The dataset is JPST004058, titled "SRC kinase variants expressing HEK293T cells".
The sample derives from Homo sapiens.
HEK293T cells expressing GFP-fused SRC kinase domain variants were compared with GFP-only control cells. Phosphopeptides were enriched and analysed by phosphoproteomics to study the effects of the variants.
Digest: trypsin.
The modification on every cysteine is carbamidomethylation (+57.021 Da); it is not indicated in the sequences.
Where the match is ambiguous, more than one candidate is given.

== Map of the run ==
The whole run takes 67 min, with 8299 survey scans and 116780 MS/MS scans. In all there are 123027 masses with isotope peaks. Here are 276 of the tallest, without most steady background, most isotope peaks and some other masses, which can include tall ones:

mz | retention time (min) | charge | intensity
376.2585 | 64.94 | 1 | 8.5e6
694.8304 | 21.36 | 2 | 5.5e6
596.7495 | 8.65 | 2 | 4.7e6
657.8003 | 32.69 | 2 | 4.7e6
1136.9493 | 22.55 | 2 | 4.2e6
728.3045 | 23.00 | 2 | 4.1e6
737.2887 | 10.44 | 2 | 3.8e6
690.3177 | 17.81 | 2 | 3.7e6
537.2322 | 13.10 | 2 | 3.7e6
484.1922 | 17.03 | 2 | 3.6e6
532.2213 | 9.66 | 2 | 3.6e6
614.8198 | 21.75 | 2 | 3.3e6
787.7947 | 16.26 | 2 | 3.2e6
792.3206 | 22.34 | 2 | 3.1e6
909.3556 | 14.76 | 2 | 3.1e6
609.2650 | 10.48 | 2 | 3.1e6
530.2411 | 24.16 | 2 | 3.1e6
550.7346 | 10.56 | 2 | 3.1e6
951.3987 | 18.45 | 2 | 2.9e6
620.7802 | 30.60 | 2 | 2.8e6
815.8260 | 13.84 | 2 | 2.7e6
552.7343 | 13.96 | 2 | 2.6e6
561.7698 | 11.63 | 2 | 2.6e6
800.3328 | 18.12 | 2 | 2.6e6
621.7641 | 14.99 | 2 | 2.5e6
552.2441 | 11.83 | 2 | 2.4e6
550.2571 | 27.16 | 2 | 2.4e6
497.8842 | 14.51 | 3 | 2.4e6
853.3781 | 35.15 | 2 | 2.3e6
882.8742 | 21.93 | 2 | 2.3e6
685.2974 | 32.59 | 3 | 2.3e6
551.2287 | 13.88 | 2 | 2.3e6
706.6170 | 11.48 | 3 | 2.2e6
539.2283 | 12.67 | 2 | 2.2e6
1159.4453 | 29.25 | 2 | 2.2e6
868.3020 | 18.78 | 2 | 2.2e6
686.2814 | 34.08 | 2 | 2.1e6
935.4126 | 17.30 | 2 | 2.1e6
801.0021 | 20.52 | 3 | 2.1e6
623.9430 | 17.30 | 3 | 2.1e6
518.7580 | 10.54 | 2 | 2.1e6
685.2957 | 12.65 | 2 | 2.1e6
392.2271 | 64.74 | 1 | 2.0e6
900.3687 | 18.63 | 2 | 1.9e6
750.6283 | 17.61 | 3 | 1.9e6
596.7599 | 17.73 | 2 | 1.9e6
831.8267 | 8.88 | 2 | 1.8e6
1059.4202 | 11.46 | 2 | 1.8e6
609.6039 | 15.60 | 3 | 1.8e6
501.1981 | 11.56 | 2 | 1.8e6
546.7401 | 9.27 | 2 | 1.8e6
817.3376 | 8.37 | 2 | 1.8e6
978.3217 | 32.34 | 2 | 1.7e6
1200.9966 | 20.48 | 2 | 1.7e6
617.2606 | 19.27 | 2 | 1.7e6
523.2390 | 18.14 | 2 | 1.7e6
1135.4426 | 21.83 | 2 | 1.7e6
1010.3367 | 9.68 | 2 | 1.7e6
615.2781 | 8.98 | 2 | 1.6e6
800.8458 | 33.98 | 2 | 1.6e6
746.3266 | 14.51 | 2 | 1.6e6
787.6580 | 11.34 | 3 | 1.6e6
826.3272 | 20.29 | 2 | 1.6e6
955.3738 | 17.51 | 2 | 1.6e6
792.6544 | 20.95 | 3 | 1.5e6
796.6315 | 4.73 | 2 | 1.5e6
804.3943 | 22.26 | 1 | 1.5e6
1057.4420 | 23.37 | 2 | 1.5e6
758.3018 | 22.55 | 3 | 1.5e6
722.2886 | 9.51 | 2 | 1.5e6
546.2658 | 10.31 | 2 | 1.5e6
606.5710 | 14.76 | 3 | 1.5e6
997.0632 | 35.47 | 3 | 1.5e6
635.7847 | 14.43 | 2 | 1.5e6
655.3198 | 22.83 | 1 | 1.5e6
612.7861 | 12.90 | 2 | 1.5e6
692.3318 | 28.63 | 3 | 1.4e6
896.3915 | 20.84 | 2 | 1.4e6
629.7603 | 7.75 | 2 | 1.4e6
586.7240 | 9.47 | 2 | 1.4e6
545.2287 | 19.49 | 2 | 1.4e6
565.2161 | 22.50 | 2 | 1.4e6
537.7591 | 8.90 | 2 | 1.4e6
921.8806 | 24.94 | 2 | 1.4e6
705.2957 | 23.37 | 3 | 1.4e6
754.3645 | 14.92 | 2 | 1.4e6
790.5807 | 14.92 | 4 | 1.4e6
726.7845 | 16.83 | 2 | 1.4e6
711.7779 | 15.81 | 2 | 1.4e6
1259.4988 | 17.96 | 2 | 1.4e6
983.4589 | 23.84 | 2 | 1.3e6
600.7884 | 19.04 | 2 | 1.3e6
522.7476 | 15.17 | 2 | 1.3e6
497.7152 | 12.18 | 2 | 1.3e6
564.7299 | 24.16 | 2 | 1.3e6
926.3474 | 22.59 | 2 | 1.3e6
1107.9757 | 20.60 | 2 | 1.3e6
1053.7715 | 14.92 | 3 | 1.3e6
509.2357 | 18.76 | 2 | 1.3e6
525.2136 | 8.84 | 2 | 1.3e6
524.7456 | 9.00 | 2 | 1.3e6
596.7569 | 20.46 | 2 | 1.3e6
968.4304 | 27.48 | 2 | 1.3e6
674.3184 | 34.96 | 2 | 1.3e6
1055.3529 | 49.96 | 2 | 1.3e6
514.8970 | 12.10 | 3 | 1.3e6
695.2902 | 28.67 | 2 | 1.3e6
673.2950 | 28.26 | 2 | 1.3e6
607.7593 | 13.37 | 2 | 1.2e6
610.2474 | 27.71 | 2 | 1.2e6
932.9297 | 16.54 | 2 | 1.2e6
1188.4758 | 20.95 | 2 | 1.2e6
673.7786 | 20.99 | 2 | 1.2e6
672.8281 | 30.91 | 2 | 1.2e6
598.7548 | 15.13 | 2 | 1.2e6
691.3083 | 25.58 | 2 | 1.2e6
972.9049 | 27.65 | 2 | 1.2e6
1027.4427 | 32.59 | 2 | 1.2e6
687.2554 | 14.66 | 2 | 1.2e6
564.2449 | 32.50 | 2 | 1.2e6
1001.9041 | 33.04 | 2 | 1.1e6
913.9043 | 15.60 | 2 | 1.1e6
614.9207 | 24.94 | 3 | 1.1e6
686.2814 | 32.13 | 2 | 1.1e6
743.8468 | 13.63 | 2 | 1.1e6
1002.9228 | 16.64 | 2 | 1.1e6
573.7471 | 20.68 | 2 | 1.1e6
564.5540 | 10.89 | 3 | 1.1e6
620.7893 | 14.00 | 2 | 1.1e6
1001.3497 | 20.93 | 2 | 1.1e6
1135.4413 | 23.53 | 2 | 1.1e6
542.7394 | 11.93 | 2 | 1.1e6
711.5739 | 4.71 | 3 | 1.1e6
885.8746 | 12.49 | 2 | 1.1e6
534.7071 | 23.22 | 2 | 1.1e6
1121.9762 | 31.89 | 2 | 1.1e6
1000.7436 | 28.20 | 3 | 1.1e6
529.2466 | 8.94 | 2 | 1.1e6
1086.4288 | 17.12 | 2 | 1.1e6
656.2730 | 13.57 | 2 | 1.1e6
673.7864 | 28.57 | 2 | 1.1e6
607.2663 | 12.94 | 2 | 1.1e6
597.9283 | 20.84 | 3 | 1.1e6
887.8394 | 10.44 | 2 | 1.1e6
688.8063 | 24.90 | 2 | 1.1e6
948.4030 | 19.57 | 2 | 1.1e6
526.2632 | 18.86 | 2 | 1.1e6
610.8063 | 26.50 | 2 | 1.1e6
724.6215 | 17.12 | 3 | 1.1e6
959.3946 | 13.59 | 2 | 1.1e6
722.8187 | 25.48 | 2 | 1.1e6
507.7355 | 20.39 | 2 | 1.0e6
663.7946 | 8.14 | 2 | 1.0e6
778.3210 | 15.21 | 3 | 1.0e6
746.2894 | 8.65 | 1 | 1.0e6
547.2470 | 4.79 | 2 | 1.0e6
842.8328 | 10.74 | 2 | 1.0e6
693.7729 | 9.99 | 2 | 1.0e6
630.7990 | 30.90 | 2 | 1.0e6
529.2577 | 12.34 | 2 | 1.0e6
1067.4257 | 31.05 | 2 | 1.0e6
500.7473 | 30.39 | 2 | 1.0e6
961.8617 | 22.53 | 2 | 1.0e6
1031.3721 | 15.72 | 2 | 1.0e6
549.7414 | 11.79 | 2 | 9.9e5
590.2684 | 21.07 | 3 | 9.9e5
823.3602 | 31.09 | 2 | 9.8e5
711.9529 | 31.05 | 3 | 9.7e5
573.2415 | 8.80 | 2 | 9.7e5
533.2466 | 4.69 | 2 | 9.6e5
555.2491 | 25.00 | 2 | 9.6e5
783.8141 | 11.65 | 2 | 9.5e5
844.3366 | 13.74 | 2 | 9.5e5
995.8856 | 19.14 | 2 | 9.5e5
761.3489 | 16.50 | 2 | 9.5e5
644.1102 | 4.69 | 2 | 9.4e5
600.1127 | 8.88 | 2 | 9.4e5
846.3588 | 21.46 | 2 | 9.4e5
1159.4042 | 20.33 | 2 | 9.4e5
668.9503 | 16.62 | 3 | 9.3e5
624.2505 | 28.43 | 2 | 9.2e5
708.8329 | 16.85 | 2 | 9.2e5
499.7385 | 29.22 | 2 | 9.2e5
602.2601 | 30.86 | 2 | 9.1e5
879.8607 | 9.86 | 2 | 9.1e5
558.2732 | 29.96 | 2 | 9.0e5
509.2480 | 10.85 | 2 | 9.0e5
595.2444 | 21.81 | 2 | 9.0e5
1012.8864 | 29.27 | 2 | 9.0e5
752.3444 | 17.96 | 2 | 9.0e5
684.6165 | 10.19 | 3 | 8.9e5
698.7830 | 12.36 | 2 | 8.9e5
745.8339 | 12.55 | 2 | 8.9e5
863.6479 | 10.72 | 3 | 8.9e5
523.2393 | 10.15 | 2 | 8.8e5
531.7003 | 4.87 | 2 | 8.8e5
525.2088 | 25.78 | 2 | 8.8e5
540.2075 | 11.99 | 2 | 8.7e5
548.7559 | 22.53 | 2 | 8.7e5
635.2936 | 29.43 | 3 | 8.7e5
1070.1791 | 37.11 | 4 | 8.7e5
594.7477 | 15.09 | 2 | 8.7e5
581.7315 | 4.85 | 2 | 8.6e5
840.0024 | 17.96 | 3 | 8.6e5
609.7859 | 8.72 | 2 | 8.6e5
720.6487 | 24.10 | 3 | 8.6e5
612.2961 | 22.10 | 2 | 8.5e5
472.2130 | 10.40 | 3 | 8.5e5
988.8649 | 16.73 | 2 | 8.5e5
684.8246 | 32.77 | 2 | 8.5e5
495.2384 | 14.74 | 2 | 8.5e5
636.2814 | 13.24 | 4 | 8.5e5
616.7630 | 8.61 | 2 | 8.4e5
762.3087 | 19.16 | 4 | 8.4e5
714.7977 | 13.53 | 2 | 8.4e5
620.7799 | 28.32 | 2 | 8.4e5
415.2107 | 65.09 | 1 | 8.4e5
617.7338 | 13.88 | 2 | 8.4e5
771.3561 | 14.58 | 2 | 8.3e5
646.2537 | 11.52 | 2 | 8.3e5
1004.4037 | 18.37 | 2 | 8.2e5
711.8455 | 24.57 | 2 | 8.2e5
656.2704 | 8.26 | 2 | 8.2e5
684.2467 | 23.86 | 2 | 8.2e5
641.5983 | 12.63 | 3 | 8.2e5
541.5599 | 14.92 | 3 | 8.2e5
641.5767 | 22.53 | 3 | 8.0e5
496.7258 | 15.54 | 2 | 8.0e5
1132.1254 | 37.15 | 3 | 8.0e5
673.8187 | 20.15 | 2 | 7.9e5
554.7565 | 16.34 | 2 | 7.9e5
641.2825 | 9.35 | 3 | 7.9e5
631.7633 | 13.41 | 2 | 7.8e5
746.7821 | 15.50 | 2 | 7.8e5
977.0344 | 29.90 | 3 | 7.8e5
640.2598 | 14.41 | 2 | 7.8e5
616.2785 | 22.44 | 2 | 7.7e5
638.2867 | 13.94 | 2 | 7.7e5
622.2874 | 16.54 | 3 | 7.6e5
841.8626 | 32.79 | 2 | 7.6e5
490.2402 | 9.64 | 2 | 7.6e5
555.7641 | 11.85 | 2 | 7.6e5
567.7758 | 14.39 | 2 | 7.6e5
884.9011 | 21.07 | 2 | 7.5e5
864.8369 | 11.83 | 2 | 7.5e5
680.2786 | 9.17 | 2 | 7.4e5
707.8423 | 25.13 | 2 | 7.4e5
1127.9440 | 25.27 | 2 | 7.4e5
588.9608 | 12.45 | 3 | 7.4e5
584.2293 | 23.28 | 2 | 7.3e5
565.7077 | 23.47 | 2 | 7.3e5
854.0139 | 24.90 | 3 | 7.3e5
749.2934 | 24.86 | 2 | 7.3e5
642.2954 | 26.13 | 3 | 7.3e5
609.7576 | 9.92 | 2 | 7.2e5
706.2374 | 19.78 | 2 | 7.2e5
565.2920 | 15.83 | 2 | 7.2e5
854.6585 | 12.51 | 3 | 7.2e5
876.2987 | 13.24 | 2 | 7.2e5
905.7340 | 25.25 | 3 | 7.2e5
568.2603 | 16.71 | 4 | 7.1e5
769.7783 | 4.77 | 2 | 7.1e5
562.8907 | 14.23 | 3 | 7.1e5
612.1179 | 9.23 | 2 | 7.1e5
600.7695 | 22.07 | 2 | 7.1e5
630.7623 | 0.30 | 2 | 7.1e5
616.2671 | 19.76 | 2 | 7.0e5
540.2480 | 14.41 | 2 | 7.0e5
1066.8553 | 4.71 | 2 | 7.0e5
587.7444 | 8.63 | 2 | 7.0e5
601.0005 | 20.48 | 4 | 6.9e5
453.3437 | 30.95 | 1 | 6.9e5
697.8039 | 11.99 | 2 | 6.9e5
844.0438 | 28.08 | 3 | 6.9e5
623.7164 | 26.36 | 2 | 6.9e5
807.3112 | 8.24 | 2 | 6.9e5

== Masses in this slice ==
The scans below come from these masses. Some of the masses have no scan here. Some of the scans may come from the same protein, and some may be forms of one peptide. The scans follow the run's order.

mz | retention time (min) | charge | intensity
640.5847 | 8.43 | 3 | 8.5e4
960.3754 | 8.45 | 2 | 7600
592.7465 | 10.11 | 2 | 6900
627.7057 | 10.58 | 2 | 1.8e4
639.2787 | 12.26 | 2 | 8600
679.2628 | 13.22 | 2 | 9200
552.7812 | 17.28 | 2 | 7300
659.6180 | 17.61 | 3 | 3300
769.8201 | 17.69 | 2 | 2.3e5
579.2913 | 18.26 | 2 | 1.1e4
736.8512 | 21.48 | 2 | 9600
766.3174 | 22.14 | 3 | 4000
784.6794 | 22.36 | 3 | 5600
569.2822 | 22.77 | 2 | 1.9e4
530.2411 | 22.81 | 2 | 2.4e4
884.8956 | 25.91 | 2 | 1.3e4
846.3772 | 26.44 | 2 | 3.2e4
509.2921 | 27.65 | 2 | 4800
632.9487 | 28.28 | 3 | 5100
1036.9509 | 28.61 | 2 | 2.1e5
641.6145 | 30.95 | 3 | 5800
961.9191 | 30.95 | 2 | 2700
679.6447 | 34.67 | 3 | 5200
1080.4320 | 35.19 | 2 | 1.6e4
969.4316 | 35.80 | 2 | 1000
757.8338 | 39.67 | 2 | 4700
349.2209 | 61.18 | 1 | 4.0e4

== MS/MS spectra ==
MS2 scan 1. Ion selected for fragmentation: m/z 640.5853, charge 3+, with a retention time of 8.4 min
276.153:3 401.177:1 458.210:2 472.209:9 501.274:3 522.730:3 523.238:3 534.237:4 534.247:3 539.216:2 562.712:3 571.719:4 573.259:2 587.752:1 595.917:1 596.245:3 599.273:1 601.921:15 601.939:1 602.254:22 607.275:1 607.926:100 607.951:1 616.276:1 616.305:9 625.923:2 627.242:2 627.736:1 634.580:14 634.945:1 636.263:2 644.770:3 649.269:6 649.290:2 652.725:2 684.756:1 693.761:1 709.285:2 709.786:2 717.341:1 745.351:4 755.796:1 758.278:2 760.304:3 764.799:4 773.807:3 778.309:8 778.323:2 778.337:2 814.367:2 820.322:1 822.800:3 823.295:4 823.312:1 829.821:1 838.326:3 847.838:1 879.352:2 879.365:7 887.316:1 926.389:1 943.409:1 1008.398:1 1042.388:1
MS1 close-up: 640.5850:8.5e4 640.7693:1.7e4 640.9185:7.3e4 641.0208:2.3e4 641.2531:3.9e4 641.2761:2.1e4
Suggested sequence: KRSEDES[+79.9663]ETEDEEEK [firm, 99%]
Source protein: DNA replication licensing factor MCM3 (MCM3, P25205)
Assigned peaks: 607.93: p-H3PO4^3+, 634.58: p-H2O^3+, 472.21: b8-H3PO4^2+, 616.31: b5, 778.31: y6, 649.27: y5, 571.72: b9^2+, 534.24: y4, 745.35: b6, 823.30: b13^2+ isotope, 644.77: b11-H3PO4^2+, 773.81: b13-H3PO4^2+, 822.80: b13^2+, 501.27: b4, 760.30: y6-H2O, 838.33: b14-H3PO4^2+, 522.73: b9-H3PO4^2+, 562.71: b9-H2O^2+, 276.15: y2, 879.35: y7, 758.28: b12^2+, 539.22: y9-H3PO4^2+, 652.73: y10^2+, 709.79: b12-H3PO4^2+ isotope, 814.37: b7-H3PO4, 627.24: b10-H2O^2+, 709.29: b12-H3PO4^2+, 1008.40: y8, 599.27: b5-NH3, 684.76: b11-H2O^2+, 887.32: b14^2+, 943.41: b8-H3PO4, 627.74: b10-NH3^2+, 693.76: b11^2+

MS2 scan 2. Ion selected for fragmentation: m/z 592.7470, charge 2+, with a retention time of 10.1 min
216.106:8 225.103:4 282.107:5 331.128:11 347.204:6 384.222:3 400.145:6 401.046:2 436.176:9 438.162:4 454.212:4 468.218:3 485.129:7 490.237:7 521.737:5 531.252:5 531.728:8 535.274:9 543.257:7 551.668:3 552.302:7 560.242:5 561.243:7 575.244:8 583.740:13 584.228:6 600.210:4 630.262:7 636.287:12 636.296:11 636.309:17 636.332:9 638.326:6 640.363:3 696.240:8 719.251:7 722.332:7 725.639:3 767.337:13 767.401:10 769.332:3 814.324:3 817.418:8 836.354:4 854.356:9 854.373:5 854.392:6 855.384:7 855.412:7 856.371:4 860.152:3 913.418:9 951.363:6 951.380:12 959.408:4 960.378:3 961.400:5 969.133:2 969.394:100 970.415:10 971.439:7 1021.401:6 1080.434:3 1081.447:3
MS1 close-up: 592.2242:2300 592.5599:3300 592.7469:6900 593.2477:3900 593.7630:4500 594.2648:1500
Suggested sequence: SQDSMSSDTAR [firm, 99%]
Source protein: DNA replication licensing factor MCM3 (MCM3, P25205)
Assigned peaks: 969.39: y9, 583.74: p-H2O^2+, 767.34: y7, 951.38: y9-H2O, 636.30: y6, 331.13: b3, 347.20: y3, 584.23: p-NH3^2+, 400.15: b4-H2O, 531.25: y5-H2O, 854.37: y8, 836.35: y8-H2O, 1081.45: y10-NH3 isotope, 1080.43: y10-NH3

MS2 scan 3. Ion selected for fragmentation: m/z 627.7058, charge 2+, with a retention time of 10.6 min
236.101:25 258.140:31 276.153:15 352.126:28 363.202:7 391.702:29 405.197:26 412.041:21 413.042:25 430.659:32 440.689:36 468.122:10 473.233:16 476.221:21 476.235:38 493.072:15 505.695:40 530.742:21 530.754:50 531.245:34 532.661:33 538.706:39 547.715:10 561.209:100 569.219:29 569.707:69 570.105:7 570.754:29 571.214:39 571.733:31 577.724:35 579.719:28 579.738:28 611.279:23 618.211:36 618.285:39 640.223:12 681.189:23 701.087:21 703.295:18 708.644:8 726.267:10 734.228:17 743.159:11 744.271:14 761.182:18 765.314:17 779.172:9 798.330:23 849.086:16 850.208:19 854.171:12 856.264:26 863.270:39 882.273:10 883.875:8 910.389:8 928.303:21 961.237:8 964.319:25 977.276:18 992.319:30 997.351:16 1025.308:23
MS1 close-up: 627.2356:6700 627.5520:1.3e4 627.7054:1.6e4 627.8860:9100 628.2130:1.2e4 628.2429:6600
Suggested sequence: no peptide assigned

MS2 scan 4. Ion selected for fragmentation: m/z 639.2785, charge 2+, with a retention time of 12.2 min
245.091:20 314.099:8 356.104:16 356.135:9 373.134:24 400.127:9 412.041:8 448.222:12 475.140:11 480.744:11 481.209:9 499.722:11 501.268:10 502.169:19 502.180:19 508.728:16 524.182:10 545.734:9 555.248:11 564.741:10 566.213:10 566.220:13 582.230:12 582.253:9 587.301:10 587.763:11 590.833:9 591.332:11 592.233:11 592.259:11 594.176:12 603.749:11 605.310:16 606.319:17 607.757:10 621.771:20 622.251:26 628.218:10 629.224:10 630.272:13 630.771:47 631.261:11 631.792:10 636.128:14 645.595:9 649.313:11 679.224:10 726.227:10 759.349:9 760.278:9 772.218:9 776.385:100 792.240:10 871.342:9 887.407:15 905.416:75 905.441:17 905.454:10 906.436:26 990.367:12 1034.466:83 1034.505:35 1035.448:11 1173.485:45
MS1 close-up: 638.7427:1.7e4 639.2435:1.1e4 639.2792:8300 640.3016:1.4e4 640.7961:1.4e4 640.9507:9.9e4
Suggested sequence: NEEEGNSEEIK [firm, 99%]
Source protein: CAAX prenyl protease 1 homolog (ZMPSTE24, O75844)
Assigned peaks: 776.39: y7, 1034.47: y9, 905.42: y8, 630.77: p-NH3^2+, 373.13: b3, 502.18: b4, 605.31: y5, 356.10: b3-NH3, 508.73: y9-H2O^2+, 887.41: y8-H2O, 630.27: p-H2O^2+, 587.30: y5-H2O, 582.25: y10^2+, 760.28: b7, 759.35: y7-NH3

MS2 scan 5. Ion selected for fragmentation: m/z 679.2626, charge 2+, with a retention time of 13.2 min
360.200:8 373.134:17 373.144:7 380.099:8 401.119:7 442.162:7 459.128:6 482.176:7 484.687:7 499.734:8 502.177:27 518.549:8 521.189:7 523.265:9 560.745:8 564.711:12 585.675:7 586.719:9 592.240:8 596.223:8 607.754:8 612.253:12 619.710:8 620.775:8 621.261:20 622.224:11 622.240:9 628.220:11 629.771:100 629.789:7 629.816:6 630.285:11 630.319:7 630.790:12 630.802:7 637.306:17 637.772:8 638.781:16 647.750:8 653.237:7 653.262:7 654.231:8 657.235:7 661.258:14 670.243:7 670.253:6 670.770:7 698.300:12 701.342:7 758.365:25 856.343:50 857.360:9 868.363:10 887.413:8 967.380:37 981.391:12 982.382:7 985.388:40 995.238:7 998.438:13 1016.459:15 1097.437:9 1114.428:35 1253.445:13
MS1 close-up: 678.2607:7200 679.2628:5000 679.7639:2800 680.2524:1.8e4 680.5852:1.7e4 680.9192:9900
Compared with scan 4, this peptide measures about 79.97 Da heavier. The peaks in common include scan 4's b3 and b4. Moved by the same mass, divided by the ion's charge: scan 4's y7 to 856.34, y8 to 985.39, y9 to 1114.43, y10^2+ to 622.24.
Suggested sequence: NEEEGNS[+79.9663]EEIK [firm, 99%]
Source protein: CAAX prenyl protease 1 homolog (ZMPSTE24, O75844)
Assigned peaks: 856.34: y7, 985.39: y8, 967.38: y8-H2O, 1114.43: y9, 502.18: b4, 758.37: y7-H3PO4, 373.13: b3, 1016.46: y9-H3PO4, 622.24: y10^2+, 887.41: y8-H3PO4, 701.34: y6-H3PO4, 484.69: y8-NH3^2+, 670.25: p-H2O^2+

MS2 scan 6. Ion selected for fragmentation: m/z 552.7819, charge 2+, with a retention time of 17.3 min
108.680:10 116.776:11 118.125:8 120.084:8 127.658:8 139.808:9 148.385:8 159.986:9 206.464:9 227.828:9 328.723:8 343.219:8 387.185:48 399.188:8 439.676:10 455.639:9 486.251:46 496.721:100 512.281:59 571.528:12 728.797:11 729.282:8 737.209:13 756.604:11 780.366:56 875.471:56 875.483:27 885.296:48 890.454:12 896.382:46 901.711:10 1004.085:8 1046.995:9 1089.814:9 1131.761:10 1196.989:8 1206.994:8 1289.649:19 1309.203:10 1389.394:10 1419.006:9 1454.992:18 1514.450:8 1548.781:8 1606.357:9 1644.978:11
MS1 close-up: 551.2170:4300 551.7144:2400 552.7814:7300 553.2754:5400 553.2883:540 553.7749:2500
Suggested sequence: VDTAIAEETR [tentative, 40%]
Source protein: Dynein axonemal heavy chain 1 (DNAH1, Q9P2D7), if the peptide is right
Assigned peaks: 387.19: b4, 890.45: y8

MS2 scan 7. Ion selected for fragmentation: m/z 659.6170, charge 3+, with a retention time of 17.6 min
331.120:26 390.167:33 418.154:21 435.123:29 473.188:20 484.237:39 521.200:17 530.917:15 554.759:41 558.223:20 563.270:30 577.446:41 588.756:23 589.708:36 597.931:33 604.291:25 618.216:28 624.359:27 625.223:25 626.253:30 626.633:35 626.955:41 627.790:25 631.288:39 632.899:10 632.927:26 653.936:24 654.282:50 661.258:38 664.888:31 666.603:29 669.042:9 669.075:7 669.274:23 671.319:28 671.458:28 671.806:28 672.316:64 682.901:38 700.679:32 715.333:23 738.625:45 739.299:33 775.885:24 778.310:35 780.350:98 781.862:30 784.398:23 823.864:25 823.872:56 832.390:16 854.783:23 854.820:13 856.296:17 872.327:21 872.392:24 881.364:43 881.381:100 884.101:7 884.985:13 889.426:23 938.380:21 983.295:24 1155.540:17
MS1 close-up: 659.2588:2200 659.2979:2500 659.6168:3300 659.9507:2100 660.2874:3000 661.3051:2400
Suggested sequence: SQDSMSSDTARTS[+79.9663]PVTAR [fair, 70%]; alternatively SQDSMSSDTARTSPVT[+79.9663]AR [speculative, 10%]; alternatively SQDSMSSDTART[+79.9663]SPVTAR [speculative, 5%]
The peaks do not settle the modification site.
Source protein: DNA replication licensing factor MCM3 (MCM3, P25205)
Assigned peaks for the first candidate: 881.38: y16^2+, 780.35: y14^2+, 626.96: p-H3PO4^3+, 484.24: y8^2+, 671.32: y12^2+, 618.22: b6-H2O, 331.12: b3, 627.79: y11^2+, 823.86: y15^2+, 653.94: p-NH3^3+, 418.15: b4, 832.39: y16-H3PO4^2+

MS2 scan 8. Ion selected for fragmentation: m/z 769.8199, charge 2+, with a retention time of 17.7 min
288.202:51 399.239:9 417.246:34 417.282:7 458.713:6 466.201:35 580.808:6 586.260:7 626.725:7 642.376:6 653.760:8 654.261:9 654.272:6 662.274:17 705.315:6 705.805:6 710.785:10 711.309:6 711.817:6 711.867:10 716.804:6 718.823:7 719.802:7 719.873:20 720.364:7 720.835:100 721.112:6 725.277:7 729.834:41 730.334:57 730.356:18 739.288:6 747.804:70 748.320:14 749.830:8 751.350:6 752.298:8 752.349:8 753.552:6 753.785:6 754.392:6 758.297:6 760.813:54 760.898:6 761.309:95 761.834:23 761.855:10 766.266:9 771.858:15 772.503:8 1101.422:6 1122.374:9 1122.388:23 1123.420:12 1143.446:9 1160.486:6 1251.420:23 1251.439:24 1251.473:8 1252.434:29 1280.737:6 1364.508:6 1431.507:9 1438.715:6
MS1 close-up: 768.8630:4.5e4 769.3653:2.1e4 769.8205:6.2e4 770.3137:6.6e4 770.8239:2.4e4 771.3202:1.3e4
Suggested sequence: TNYNDRY[+79.9663]DEIR [firm, 99%]
Source protein: Large ribosomal subunit protein eL8 (RPL7A, P62424)
Assigned peaks: 720.84: p-H3PO4^2+, 761.31: p-NH3^2+, 760.81: p-H2O^2+, 288.20: y2, 466.20: y6^2+, 417.25: y3, 1252.43: b9 isotope, 1251.44: b9, 1122.39: b8, 662.27: y9^2+, 710.79: y10-NH3^2+, 399.24: y3-H2O, 654.26: y9-NH3^2+ isotope, 1143.45: y8-NH3, 653.76: y9-NH3^2+, 1364.51: b10, 1160.49: y8

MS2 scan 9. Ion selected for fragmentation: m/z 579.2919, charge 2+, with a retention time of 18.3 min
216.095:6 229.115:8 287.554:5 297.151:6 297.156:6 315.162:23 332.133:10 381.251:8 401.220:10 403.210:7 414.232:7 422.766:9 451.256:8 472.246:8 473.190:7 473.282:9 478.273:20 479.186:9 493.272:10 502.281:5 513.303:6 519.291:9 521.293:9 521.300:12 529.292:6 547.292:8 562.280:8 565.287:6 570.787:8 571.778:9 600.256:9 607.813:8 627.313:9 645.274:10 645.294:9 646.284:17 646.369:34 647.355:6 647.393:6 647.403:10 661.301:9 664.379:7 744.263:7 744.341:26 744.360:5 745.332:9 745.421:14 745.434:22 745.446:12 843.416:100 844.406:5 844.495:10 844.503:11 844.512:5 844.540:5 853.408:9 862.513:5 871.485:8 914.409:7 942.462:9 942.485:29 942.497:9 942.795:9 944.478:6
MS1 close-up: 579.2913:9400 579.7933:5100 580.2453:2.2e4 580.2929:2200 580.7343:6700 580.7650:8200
Suggested sequence: NTVVVS[+79.9663]PHPK [firm, 99%]
Source protein: DNA helicase MCM9 (MCM9, Q9NXL9)
Assigned peaks: 843.42: y7, 646.37: y6-H3PO4, 942.49: y8, 744.34: y6, 315.16: b3, 745.43: y7-H3PO4, 478.27: y4, 844.50: y8-H3PO4, 645.27: y5, 473.28: y9-H3PO4^2+, 547.29: y5-H3PO4, 570.79: p-NH3^2+, 414.23: b4, 914.41: b8, 216.10: b2, 513.30: b5, 297.16: b3-H2O

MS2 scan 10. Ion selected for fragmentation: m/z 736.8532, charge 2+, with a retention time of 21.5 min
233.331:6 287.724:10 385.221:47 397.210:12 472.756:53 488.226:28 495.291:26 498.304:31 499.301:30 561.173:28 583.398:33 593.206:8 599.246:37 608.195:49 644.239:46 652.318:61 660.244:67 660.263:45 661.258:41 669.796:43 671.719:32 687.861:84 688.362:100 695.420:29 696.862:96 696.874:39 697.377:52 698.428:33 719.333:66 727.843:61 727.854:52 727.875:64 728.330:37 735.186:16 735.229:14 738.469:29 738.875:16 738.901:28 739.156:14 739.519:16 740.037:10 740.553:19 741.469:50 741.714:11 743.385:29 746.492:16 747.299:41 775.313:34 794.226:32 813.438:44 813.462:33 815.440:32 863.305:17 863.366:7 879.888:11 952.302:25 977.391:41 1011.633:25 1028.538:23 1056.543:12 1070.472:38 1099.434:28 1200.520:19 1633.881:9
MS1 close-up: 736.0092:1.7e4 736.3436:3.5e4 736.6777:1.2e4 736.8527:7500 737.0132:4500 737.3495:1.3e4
Suggested sequence: VRELISDNQY[+79.9663]R [good, 90%]
Source protein: DNA replication licensing factor MCM3 (MCM3, P25205)
Assigned peaks: 688.36: p-H3PO4^2+ isotope, 687.86: p-H3PO4^2+, 660.24: y4, 727.84: p-H2O^2+, 385.22: b3, 813.44: b7, 1070.47: y8-H2O, 728.33: p-NH3^2+, 698.43: b6, 498.30: b4

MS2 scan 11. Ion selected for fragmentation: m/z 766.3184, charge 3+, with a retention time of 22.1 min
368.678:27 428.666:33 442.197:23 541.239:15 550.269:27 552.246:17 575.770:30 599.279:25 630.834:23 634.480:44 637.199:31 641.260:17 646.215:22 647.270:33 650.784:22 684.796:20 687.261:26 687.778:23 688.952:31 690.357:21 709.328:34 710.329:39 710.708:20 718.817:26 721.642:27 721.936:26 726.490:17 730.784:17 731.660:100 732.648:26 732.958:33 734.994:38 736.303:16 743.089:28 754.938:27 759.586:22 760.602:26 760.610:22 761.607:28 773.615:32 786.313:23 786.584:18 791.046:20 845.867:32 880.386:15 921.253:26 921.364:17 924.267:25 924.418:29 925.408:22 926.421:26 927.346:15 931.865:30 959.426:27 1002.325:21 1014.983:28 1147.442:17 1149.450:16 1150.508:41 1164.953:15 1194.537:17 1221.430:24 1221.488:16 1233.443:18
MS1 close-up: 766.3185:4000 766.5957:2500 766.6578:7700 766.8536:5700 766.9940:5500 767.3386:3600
Suggested sequence: KIY[+79.9663]QEEEM[+15.9949]PESGAGSEFNR [tentative, 60%]
Source protein: General transcription factor IIF subunit 1 (GTF2F1, P35269), if the peptide is right
Assigned peaks: 1150.51: y11, 709.33: y6, 575.77: y11^2+, 924.42: y9, 687.26: b10^2+, 786.31: b13-NH3^2+, 1147.44: b8, 730.78: b11^2+

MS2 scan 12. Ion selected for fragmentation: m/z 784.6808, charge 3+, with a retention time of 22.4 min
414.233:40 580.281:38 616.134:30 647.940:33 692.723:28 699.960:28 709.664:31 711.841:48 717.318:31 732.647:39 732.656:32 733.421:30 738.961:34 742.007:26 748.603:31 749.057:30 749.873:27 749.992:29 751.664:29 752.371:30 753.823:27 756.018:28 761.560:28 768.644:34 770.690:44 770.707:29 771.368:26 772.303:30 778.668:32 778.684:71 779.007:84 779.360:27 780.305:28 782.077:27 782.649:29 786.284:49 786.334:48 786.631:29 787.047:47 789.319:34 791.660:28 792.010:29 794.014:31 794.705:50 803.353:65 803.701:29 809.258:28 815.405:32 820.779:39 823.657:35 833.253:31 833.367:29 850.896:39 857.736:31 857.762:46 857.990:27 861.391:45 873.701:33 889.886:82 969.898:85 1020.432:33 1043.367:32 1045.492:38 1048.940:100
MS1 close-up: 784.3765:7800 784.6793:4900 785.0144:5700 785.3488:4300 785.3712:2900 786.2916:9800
Suggested sequence: VGVGTCGIADKPM[+15.9949]TQY[+79.9663]QDTSK [fair, 80%]
Source protein: Survival of motor neuron-related-splicing factor 30 (SMNDC1, O75940), if the peptide is right
Assigned peaks: 1048.94: y18^2+, 969.90: y16^2+, 779.01: p-NH3^3+, 889.89: y15^2+, 778.68: p-H2O^3+, 861.39: y14^2+, 414.23: b5, 732.65: y19^3+, 1020.43: y17^2+, 815.41: b9

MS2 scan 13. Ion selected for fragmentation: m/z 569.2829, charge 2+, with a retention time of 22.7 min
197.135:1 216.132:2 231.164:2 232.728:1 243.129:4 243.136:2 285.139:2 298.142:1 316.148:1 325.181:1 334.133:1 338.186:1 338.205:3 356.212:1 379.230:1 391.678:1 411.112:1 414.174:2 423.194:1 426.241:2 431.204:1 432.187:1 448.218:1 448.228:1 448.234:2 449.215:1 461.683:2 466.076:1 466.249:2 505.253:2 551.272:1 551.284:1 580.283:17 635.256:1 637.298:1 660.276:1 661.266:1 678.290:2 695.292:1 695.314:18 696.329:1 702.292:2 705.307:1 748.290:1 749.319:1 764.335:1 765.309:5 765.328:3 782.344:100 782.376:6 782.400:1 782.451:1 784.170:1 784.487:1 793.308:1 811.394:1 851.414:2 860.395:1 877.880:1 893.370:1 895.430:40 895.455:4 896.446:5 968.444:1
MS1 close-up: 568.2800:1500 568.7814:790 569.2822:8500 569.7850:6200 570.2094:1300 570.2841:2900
Suggested sequence: ELISDNQYR [firm, 99%]
Source protein: DNA replication licensing factor MCM3 (MCM3, P25205)
Assigned peaks: 782.34: y6, 895.43: y7, 695.31: y5, 580.28: y4, 782.38: b7-H2O, 765.31: y6-NH3, 338.21: b3-H2O, 466.25: y3, 448.23: y3-H2O, 678.29: y5-NH3, 243.14: b2, 391.68: y6^2+, 356.21: b3, 764.34: y6-H2O, 338.19: y2, 448.22: y7^2+, 449.22: y3-NH3

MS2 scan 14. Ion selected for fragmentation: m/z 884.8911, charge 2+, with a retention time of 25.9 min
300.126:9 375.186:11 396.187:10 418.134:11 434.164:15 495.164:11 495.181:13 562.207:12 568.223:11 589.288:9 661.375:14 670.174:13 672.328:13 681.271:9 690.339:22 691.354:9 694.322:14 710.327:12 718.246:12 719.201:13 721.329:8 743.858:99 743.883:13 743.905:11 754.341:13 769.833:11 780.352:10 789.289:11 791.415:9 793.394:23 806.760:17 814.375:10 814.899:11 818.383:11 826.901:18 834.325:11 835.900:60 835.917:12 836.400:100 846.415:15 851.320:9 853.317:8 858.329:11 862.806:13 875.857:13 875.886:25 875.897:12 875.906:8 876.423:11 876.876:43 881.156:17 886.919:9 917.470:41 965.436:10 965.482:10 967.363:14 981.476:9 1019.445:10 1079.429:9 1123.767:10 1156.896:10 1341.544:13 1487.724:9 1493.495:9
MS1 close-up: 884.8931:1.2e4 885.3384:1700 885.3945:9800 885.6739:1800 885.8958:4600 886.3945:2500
Suggested sequence: TT[+79.9663]PNSGDVQVTEDAVR [tentative, 55%]; alternatively T[+79.9663]TPNSGDVQVTEDAVR [speculative, 30%]
The peaks do not settle the modification site.
Source protein: General transcription factor IIF subunit 1 (GTF2F1, P35269)
Assigned peaks for the first candidate: 836.40: p-H3PO4^2+ isotope, 743.86: y14^2+, 835.90: p-H3PO4^2+, 917.47: y8, 875.89: p-H2O^2+, 690.34: y6, 672.33: y6-H2O, 754.34: b8-H3PO4, 396.19: b4-H3PO4, 589.29: y5, 981.48: b10-H3PO4, 1079.43: b10

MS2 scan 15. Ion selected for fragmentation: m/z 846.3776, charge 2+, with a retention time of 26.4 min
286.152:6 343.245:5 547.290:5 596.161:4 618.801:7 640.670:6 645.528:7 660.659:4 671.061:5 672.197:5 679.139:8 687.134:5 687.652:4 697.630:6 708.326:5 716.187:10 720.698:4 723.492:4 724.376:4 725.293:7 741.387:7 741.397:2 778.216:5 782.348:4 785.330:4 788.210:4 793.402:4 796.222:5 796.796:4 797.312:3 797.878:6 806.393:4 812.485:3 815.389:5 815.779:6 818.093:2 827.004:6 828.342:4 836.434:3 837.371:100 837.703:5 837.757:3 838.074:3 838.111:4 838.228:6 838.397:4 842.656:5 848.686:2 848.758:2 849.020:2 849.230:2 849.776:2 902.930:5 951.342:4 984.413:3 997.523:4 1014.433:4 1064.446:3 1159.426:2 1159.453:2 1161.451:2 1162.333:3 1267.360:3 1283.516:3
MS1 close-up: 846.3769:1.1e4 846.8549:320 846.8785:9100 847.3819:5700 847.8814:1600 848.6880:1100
Suggested sequence: ERPSSAIY[+79.9663]PSDSFR [good, 90%]
Source protein: Rho guanine nucleotide exchange factor 2 (ARHGEF2, Q92974)
Assigned peaks: 837.37: p-H2O^2+, 741.39: b7, 286.15: b2, 708.33: y6, 951.34: y7, 724.38: b7-NH3, 984.41: b8, 1064.45: y8, 1283.52: b11

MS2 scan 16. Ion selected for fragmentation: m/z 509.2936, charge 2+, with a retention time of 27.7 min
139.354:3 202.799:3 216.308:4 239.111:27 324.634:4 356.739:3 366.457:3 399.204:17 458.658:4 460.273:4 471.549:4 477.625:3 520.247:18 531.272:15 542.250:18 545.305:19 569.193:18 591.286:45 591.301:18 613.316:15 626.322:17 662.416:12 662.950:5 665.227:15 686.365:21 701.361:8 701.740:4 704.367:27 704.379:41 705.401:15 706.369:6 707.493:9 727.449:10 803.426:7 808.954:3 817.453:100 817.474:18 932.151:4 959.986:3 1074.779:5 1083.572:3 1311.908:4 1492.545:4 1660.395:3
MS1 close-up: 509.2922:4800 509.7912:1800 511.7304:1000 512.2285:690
Suggested sequence: TVLIACNVK [good, 85%]
Source protein: DNA replication licensing factor MCM3 (MCM3, P25205)
Assigned peaks: 817.45: y7, 591.29: y5, 704.38: y6, 520.25: y4

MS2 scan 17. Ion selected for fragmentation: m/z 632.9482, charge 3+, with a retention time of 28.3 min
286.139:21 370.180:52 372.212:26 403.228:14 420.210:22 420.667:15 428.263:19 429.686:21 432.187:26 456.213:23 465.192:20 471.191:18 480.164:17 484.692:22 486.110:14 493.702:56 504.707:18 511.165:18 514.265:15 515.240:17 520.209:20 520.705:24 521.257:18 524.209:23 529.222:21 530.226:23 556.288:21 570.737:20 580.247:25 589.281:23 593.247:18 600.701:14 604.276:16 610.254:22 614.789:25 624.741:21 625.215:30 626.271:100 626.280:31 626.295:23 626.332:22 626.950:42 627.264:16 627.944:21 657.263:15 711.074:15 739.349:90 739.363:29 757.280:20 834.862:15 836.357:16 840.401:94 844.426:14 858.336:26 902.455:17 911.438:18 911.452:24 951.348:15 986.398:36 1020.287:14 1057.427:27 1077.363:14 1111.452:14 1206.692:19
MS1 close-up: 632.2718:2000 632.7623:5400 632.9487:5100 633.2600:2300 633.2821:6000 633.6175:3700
Suggested sequence: DLREY[+79.9663]TQATIY[+79.9663]VHK [firm, 99%]
Source protein: Ubiquitin carboxyl-terminal hydrolase 48 (USP48, Q86UV5)
Assigned peaks: 626.27: y4, 840.40: y6, 739.35: y5, 493.70: b7^2+, 370.18: y5^2+, 626.95: p-H2O^3+, 986.40: b7, 1057.43: b8, 858.34: b6, 520.71: b8-NH3^2+, 484.69: b7-H2O^2+, 529.22: b8^2+, 520.21: b8-H2O^2+, 757.28: b5, 570.74: b9-H2O^2+, 593.25: int(IY[+79.9663]VH), 911.44: y7, 480.16: int(Y[+79.9663]VH), 627.26: p-NH3^3+, 514.27: b4, 834.86: y12^2+, 420.67: b6-H2O^2+

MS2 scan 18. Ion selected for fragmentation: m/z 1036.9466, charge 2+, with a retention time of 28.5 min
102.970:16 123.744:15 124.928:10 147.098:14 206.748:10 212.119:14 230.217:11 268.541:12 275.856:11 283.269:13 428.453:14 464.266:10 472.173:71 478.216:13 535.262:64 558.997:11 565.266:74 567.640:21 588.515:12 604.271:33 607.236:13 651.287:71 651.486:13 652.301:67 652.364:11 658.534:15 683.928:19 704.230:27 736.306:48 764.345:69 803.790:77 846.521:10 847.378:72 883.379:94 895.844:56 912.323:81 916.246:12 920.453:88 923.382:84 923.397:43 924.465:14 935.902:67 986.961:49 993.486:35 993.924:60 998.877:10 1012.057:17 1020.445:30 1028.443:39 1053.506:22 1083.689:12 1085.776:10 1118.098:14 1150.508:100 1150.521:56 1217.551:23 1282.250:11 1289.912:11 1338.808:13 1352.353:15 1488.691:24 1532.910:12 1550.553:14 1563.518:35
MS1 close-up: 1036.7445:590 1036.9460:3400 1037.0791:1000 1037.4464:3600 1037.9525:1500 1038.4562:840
Suggested sequence: IYQEEEMPESGAGSEFNR [tentative, 60%]
Source protein: General transcription factor IIF subunit 1 (GTF2F1, P35269), if the peptide is right
Assigned peaks: 1150.51: y11, 923.38: b7, 565.27: y4, 652.30: y5, 1028.44: p-NH3^2+, 1020.45: b8

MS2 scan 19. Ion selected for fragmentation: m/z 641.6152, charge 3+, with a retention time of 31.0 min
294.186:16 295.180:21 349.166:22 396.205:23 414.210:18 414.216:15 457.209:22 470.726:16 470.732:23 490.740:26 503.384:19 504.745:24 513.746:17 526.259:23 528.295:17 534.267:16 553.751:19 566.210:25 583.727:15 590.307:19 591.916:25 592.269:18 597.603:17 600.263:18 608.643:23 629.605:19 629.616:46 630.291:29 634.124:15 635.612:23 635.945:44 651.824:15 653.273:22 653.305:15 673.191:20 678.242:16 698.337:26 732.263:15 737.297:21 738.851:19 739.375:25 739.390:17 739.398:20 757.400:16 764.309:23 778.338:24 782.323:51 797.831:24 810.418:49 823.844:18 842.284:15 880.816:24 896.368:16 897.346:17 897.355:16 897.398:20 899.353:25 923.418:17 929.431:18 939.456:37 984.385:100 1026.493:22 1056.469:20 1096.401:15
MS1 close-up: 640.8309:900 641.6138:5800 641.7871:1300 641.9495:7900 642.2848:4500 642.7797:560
Suggested sequence: IYHLPDAESDEDEDFK [firm, 99%]
Source protein: Septin-2 (SEPTIN2, Q15019)
Assigned peaks: 984.39: y8, 782.32: y6, 810.42: b7, 635.95: p-NH3^3+, 939.46: b8, 739.38: b6, 504.75: b9-H2O^2+, 764.31: y6-H2O, 396.21: b3-H2O, 635.61: p-H2O^3+, 1026.49: b9, 653.27: y5, 823.84: y14^2+, 897.35: y7, 513.75: b9^2+, 896.37: y15-H2O^2+, 294.19: y2, 414.22: b3, 583.73: y10-H2O^2+, 1096.40: y9-NH3

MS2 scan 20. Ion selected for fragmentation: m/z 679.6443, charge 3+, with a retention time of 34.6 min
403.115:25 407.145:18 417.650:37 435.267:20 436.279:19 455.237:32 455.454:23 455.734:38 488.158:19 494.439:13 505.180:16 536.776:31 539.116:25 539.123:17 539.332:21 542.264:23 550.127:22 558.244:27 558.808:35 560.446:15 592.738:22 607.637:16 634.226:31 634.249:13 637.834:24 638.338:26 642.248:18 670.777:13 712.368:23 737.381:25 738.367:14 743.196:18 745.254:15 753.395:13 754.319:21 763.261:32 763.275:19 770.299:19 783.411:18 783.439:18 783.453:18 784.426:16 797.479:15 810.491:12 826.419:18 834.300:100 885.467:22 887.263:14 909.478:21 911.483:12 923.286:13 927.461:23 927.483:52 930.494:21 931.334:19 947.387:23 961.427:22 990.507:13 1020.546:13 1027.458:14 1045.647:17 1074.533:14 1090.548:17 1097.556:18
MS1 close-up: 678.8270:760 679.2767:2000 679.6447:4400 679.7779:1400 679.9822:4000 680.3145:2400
Suggested sequence: PVLTQESATYIAEEY[+79.9663]SR [good, 90%]
Source protein: DNA replication licensing factor MCM3 (MCM3, P25205)
Assigned peaks: 834.30: y6, 927.48: b9, 417.65: y6^2+, 763.26: y5, 634.23: y4, 737.38: b7-H2O, 947.39: y7, 961.43: y16-H2O^2+, 909.48: b9-H2O, 488.16: y3-NH3, 826.42: b8, 1090.55: b10, 505.18: y3, 745.25: y5-H2O, 738.37: b7-NH3

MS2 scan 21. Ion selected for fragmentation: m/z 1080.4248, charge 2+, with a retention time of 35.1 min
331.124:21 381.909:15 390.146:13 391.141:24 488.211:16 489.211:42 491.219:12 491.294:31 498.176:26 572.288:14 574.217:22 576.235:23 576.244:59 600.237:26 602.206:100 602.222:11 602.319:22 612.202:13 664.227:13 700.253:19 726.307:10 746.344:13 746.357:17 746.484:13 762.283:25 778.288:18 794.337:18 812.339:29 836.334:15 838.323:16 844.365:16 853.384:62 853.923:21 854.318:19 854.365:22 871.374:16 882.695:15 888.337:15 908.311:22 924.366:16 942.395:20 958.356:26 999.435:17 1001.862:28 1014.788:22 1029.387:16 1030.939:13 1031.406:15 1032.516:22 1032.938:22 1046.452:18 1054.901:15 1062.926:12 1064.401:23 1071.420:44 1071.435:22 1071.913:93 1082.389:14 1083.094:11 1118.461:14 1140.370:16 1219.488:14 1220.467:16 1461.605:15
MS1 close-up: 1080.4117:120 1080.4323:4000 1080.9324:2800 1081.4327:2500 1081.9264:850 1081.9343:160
Suggested sequence: DEENNPLET[+79.9663]EYGLSVY[+79.9663]K [fair, 80%]; alternatively DEENNPLETEY[+79.9663]GLSVY[+79.9663]K [speculative, 20%]
The peaks do not settle the modification site.
Source protein: DNA replication licensing factor MCM3 (MCM3, P25205)
Assigned peaks for the first candidate: 602.21: b5, 1071.91: p-NH3^2+, 576.24: y4, 1071.42: p-H2O^2+, 489.21: y3, 812.34: b7, 794.34: b7-H2O, 924.37: b8-NH3, 1461.61: y11, 1219.49: y9, 390.15: y2, 746.34: y6

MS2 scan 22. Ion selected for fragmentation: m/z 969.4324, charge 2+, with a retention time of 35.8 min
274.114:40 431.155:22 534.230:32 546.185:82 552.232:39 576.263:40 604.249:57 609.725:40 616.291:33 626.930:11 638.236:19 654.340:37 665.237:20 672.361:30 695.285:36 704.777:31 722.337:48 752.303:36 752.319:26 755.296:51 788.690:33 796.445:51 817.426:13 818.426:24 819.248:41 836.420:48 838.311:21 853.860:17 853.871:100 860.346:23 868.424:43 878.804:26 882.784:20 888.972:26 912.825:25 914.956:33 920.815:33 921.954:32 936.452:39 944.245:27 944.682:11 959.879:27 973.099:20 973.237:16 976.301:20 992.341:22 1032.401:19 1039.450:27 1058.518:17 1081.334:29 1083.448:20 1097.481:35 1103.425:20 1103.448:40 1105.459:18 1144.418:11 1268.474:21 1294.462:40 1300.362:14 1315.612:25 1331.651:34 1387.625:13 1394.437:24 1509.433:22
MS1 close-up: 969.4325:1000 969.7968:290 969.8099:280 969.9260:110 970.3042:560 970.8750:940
Suggested sequence: YSDVSGLLANYTDPQS[+79.9663]K [tentative, 60%]; alternatively YSDVSGLLANY[+79.9663]TDPQSK [speculative, 20%]; alternatively YSDVSGLLANYT[+79.9663]DPQSK [speculative, 10%]
The peaks do not settle the modification site.
Source protein: INO80 complex subunit C (INO80C, Q6PI98)
Assigned peaks for the first candidate: 755.30: y6, 722.34: b7, 1103.45: y9, 552.23: b5, 1032.40: y8

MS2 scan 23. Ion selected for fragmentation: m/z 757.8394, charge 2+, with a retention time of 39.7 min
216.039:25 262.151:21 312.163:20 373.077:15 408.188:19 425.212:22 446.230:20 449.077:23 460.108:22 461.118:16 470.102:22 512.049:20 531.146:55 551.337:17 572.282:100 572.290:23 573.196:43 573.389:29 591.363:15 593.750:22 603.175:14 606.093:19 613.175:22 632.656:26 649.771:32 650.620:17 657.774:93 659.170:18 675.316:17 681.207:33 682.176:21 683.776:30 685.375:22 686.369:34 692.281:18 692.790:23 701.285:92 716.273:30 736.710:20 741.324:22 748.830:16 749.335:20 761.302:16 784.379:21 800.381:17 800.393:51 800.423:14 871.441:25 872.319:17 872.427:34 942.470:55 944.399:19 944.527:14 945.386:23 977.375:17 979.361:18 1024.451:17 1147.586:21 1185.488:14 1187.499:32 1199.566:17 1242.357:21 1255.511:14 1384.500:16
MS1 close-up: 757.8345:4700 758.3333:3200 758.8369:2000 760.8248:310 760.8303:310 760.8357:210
Suggested sequence: ISEY[+79.9663]AADIFYSR [good, 90%]
Source protein: Ubiquitin carboxyl-terminal hydrolase 48 (USP48, Q86UV5)
Assigned peaks: 572.28: y4, 657.77: y10^2+, 701.29: y11^2+, 531.15: int(SEY[+79.9663]A), 942.47: y8, 800.39: y6, 573.20: b4, 871.44: y7, 425.21: y3, 685.38: y5, 262.15: y2, 749.34: p-H2O^2+ isotope, 408.19: y3-NH3, 692.28: y11-H2O^2+, 748.83: p-H2O^2+, 1185.49: y9

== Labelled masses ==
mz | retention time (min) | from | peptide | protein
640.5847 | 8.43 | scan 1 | KRSEDES[+79.9663]ETEDEEEK | MCM3
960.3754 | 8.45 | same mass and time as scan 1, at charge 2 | KRSEDES[+79.9663]ETEDEEEK | MCM3
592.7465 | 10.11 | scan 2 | SQDSMSSDTAR | MCM3
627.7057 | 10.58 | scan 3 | unassigned | -
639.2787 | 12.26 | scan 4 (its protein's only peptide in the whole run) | NEEEGNSEEIK | ZMPSTE24 (rests on one peptide)
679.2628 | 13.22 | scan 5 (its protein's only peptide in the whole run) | NEEEGNS[+79.9663]EEIK | ZMPSTE24 (rests on one peptide)
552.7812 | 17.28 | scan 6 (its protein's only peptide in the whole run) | VDTAIAEETR (only a guess) | DNAH1, if the peptide is right (rests on one peptide)
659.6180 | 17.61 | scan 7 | SQDSMSSDTARTS[+79.9663]PVTAR (site uncertain) | MCM3
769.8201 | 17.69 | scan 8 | TNYNDRY[+79.9663]DEIR | RPL7A
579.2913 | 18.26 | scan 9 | NTVVVS[+79.9663]PHPK | MCM9
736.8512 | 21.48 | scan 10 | VRELISDNQY[+79.9663]R | MCM3
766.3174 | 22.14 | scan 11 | KIY[+79.9663]QEEEM[+15.9949]PESGAGSEFNR (uncertain) | GTF2F1, if the peptide is right
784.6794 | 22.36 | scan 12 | VGVGTCGIADKPM[+15.9949]TQY[+79.9663]QDTSK (uncertain) | SMNDC1, if the peptide is right
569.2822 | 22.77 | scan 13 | ELISDNQYR | MCM3
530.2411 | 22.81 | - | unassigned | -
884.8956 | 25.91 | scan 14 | TT[+79.9663]PNSGDVQVTEDAVR (site uncertain) | GTF2F1
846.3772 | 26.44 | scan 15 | ERPSSAIY[+79.9663]PSDSFR | ARHGEF2
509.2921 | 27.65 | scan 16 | TVLIACNVK | MCM3
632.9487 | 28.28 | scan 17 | DLREY[+79.9663]TQATIY[+79.9663]VHK | USP48
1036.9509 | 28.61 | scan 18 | IYQEEEMPESGAGSEFNR (uncertain) | GTF2F1, if the peptide is right
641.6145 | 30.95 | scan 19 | IYHLPDAESDEDEDFK | SEPTIN2
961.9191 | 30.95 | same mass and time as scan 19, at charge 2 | IYHLPDAESDEDEDFK | SEPTIN2
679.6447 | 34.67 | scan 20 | PVLTQESATYIAEEY[+79.9663]SR | MCM3
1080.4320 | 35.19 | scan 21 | DEENNPLET[+79.9663]EYGLSVY[+79.9663]K (site uncertain) | MCM3
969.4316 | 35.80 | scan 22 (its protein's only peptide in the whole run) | YSDVSGLLANYTDPQS[+79.9663]K (site uncertain) | INO80C (rests on one peptide)
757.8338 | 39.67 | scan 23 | ISEY[+79.9663]AADIFYSR | USP48
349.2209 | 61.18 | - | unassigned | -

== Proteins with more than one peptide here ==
- Scans 1, 2, 7, 10, 13, 16, 20 and 21: 8 peptides of DNA replication licensing factor MCM3 (MCM3, P25205). These scans cover residues 36-46, 178-194, 258-266, 580-596, 599-616 and 666-680 of its 808 residues.
- Scans 17 and 23: 2 peptides of Ubiquitin carboxyl-terminal hydrolase 48 (USP48, Q86UV5). These scans cover residues 530-541 and 855-868 of its 1035 residues.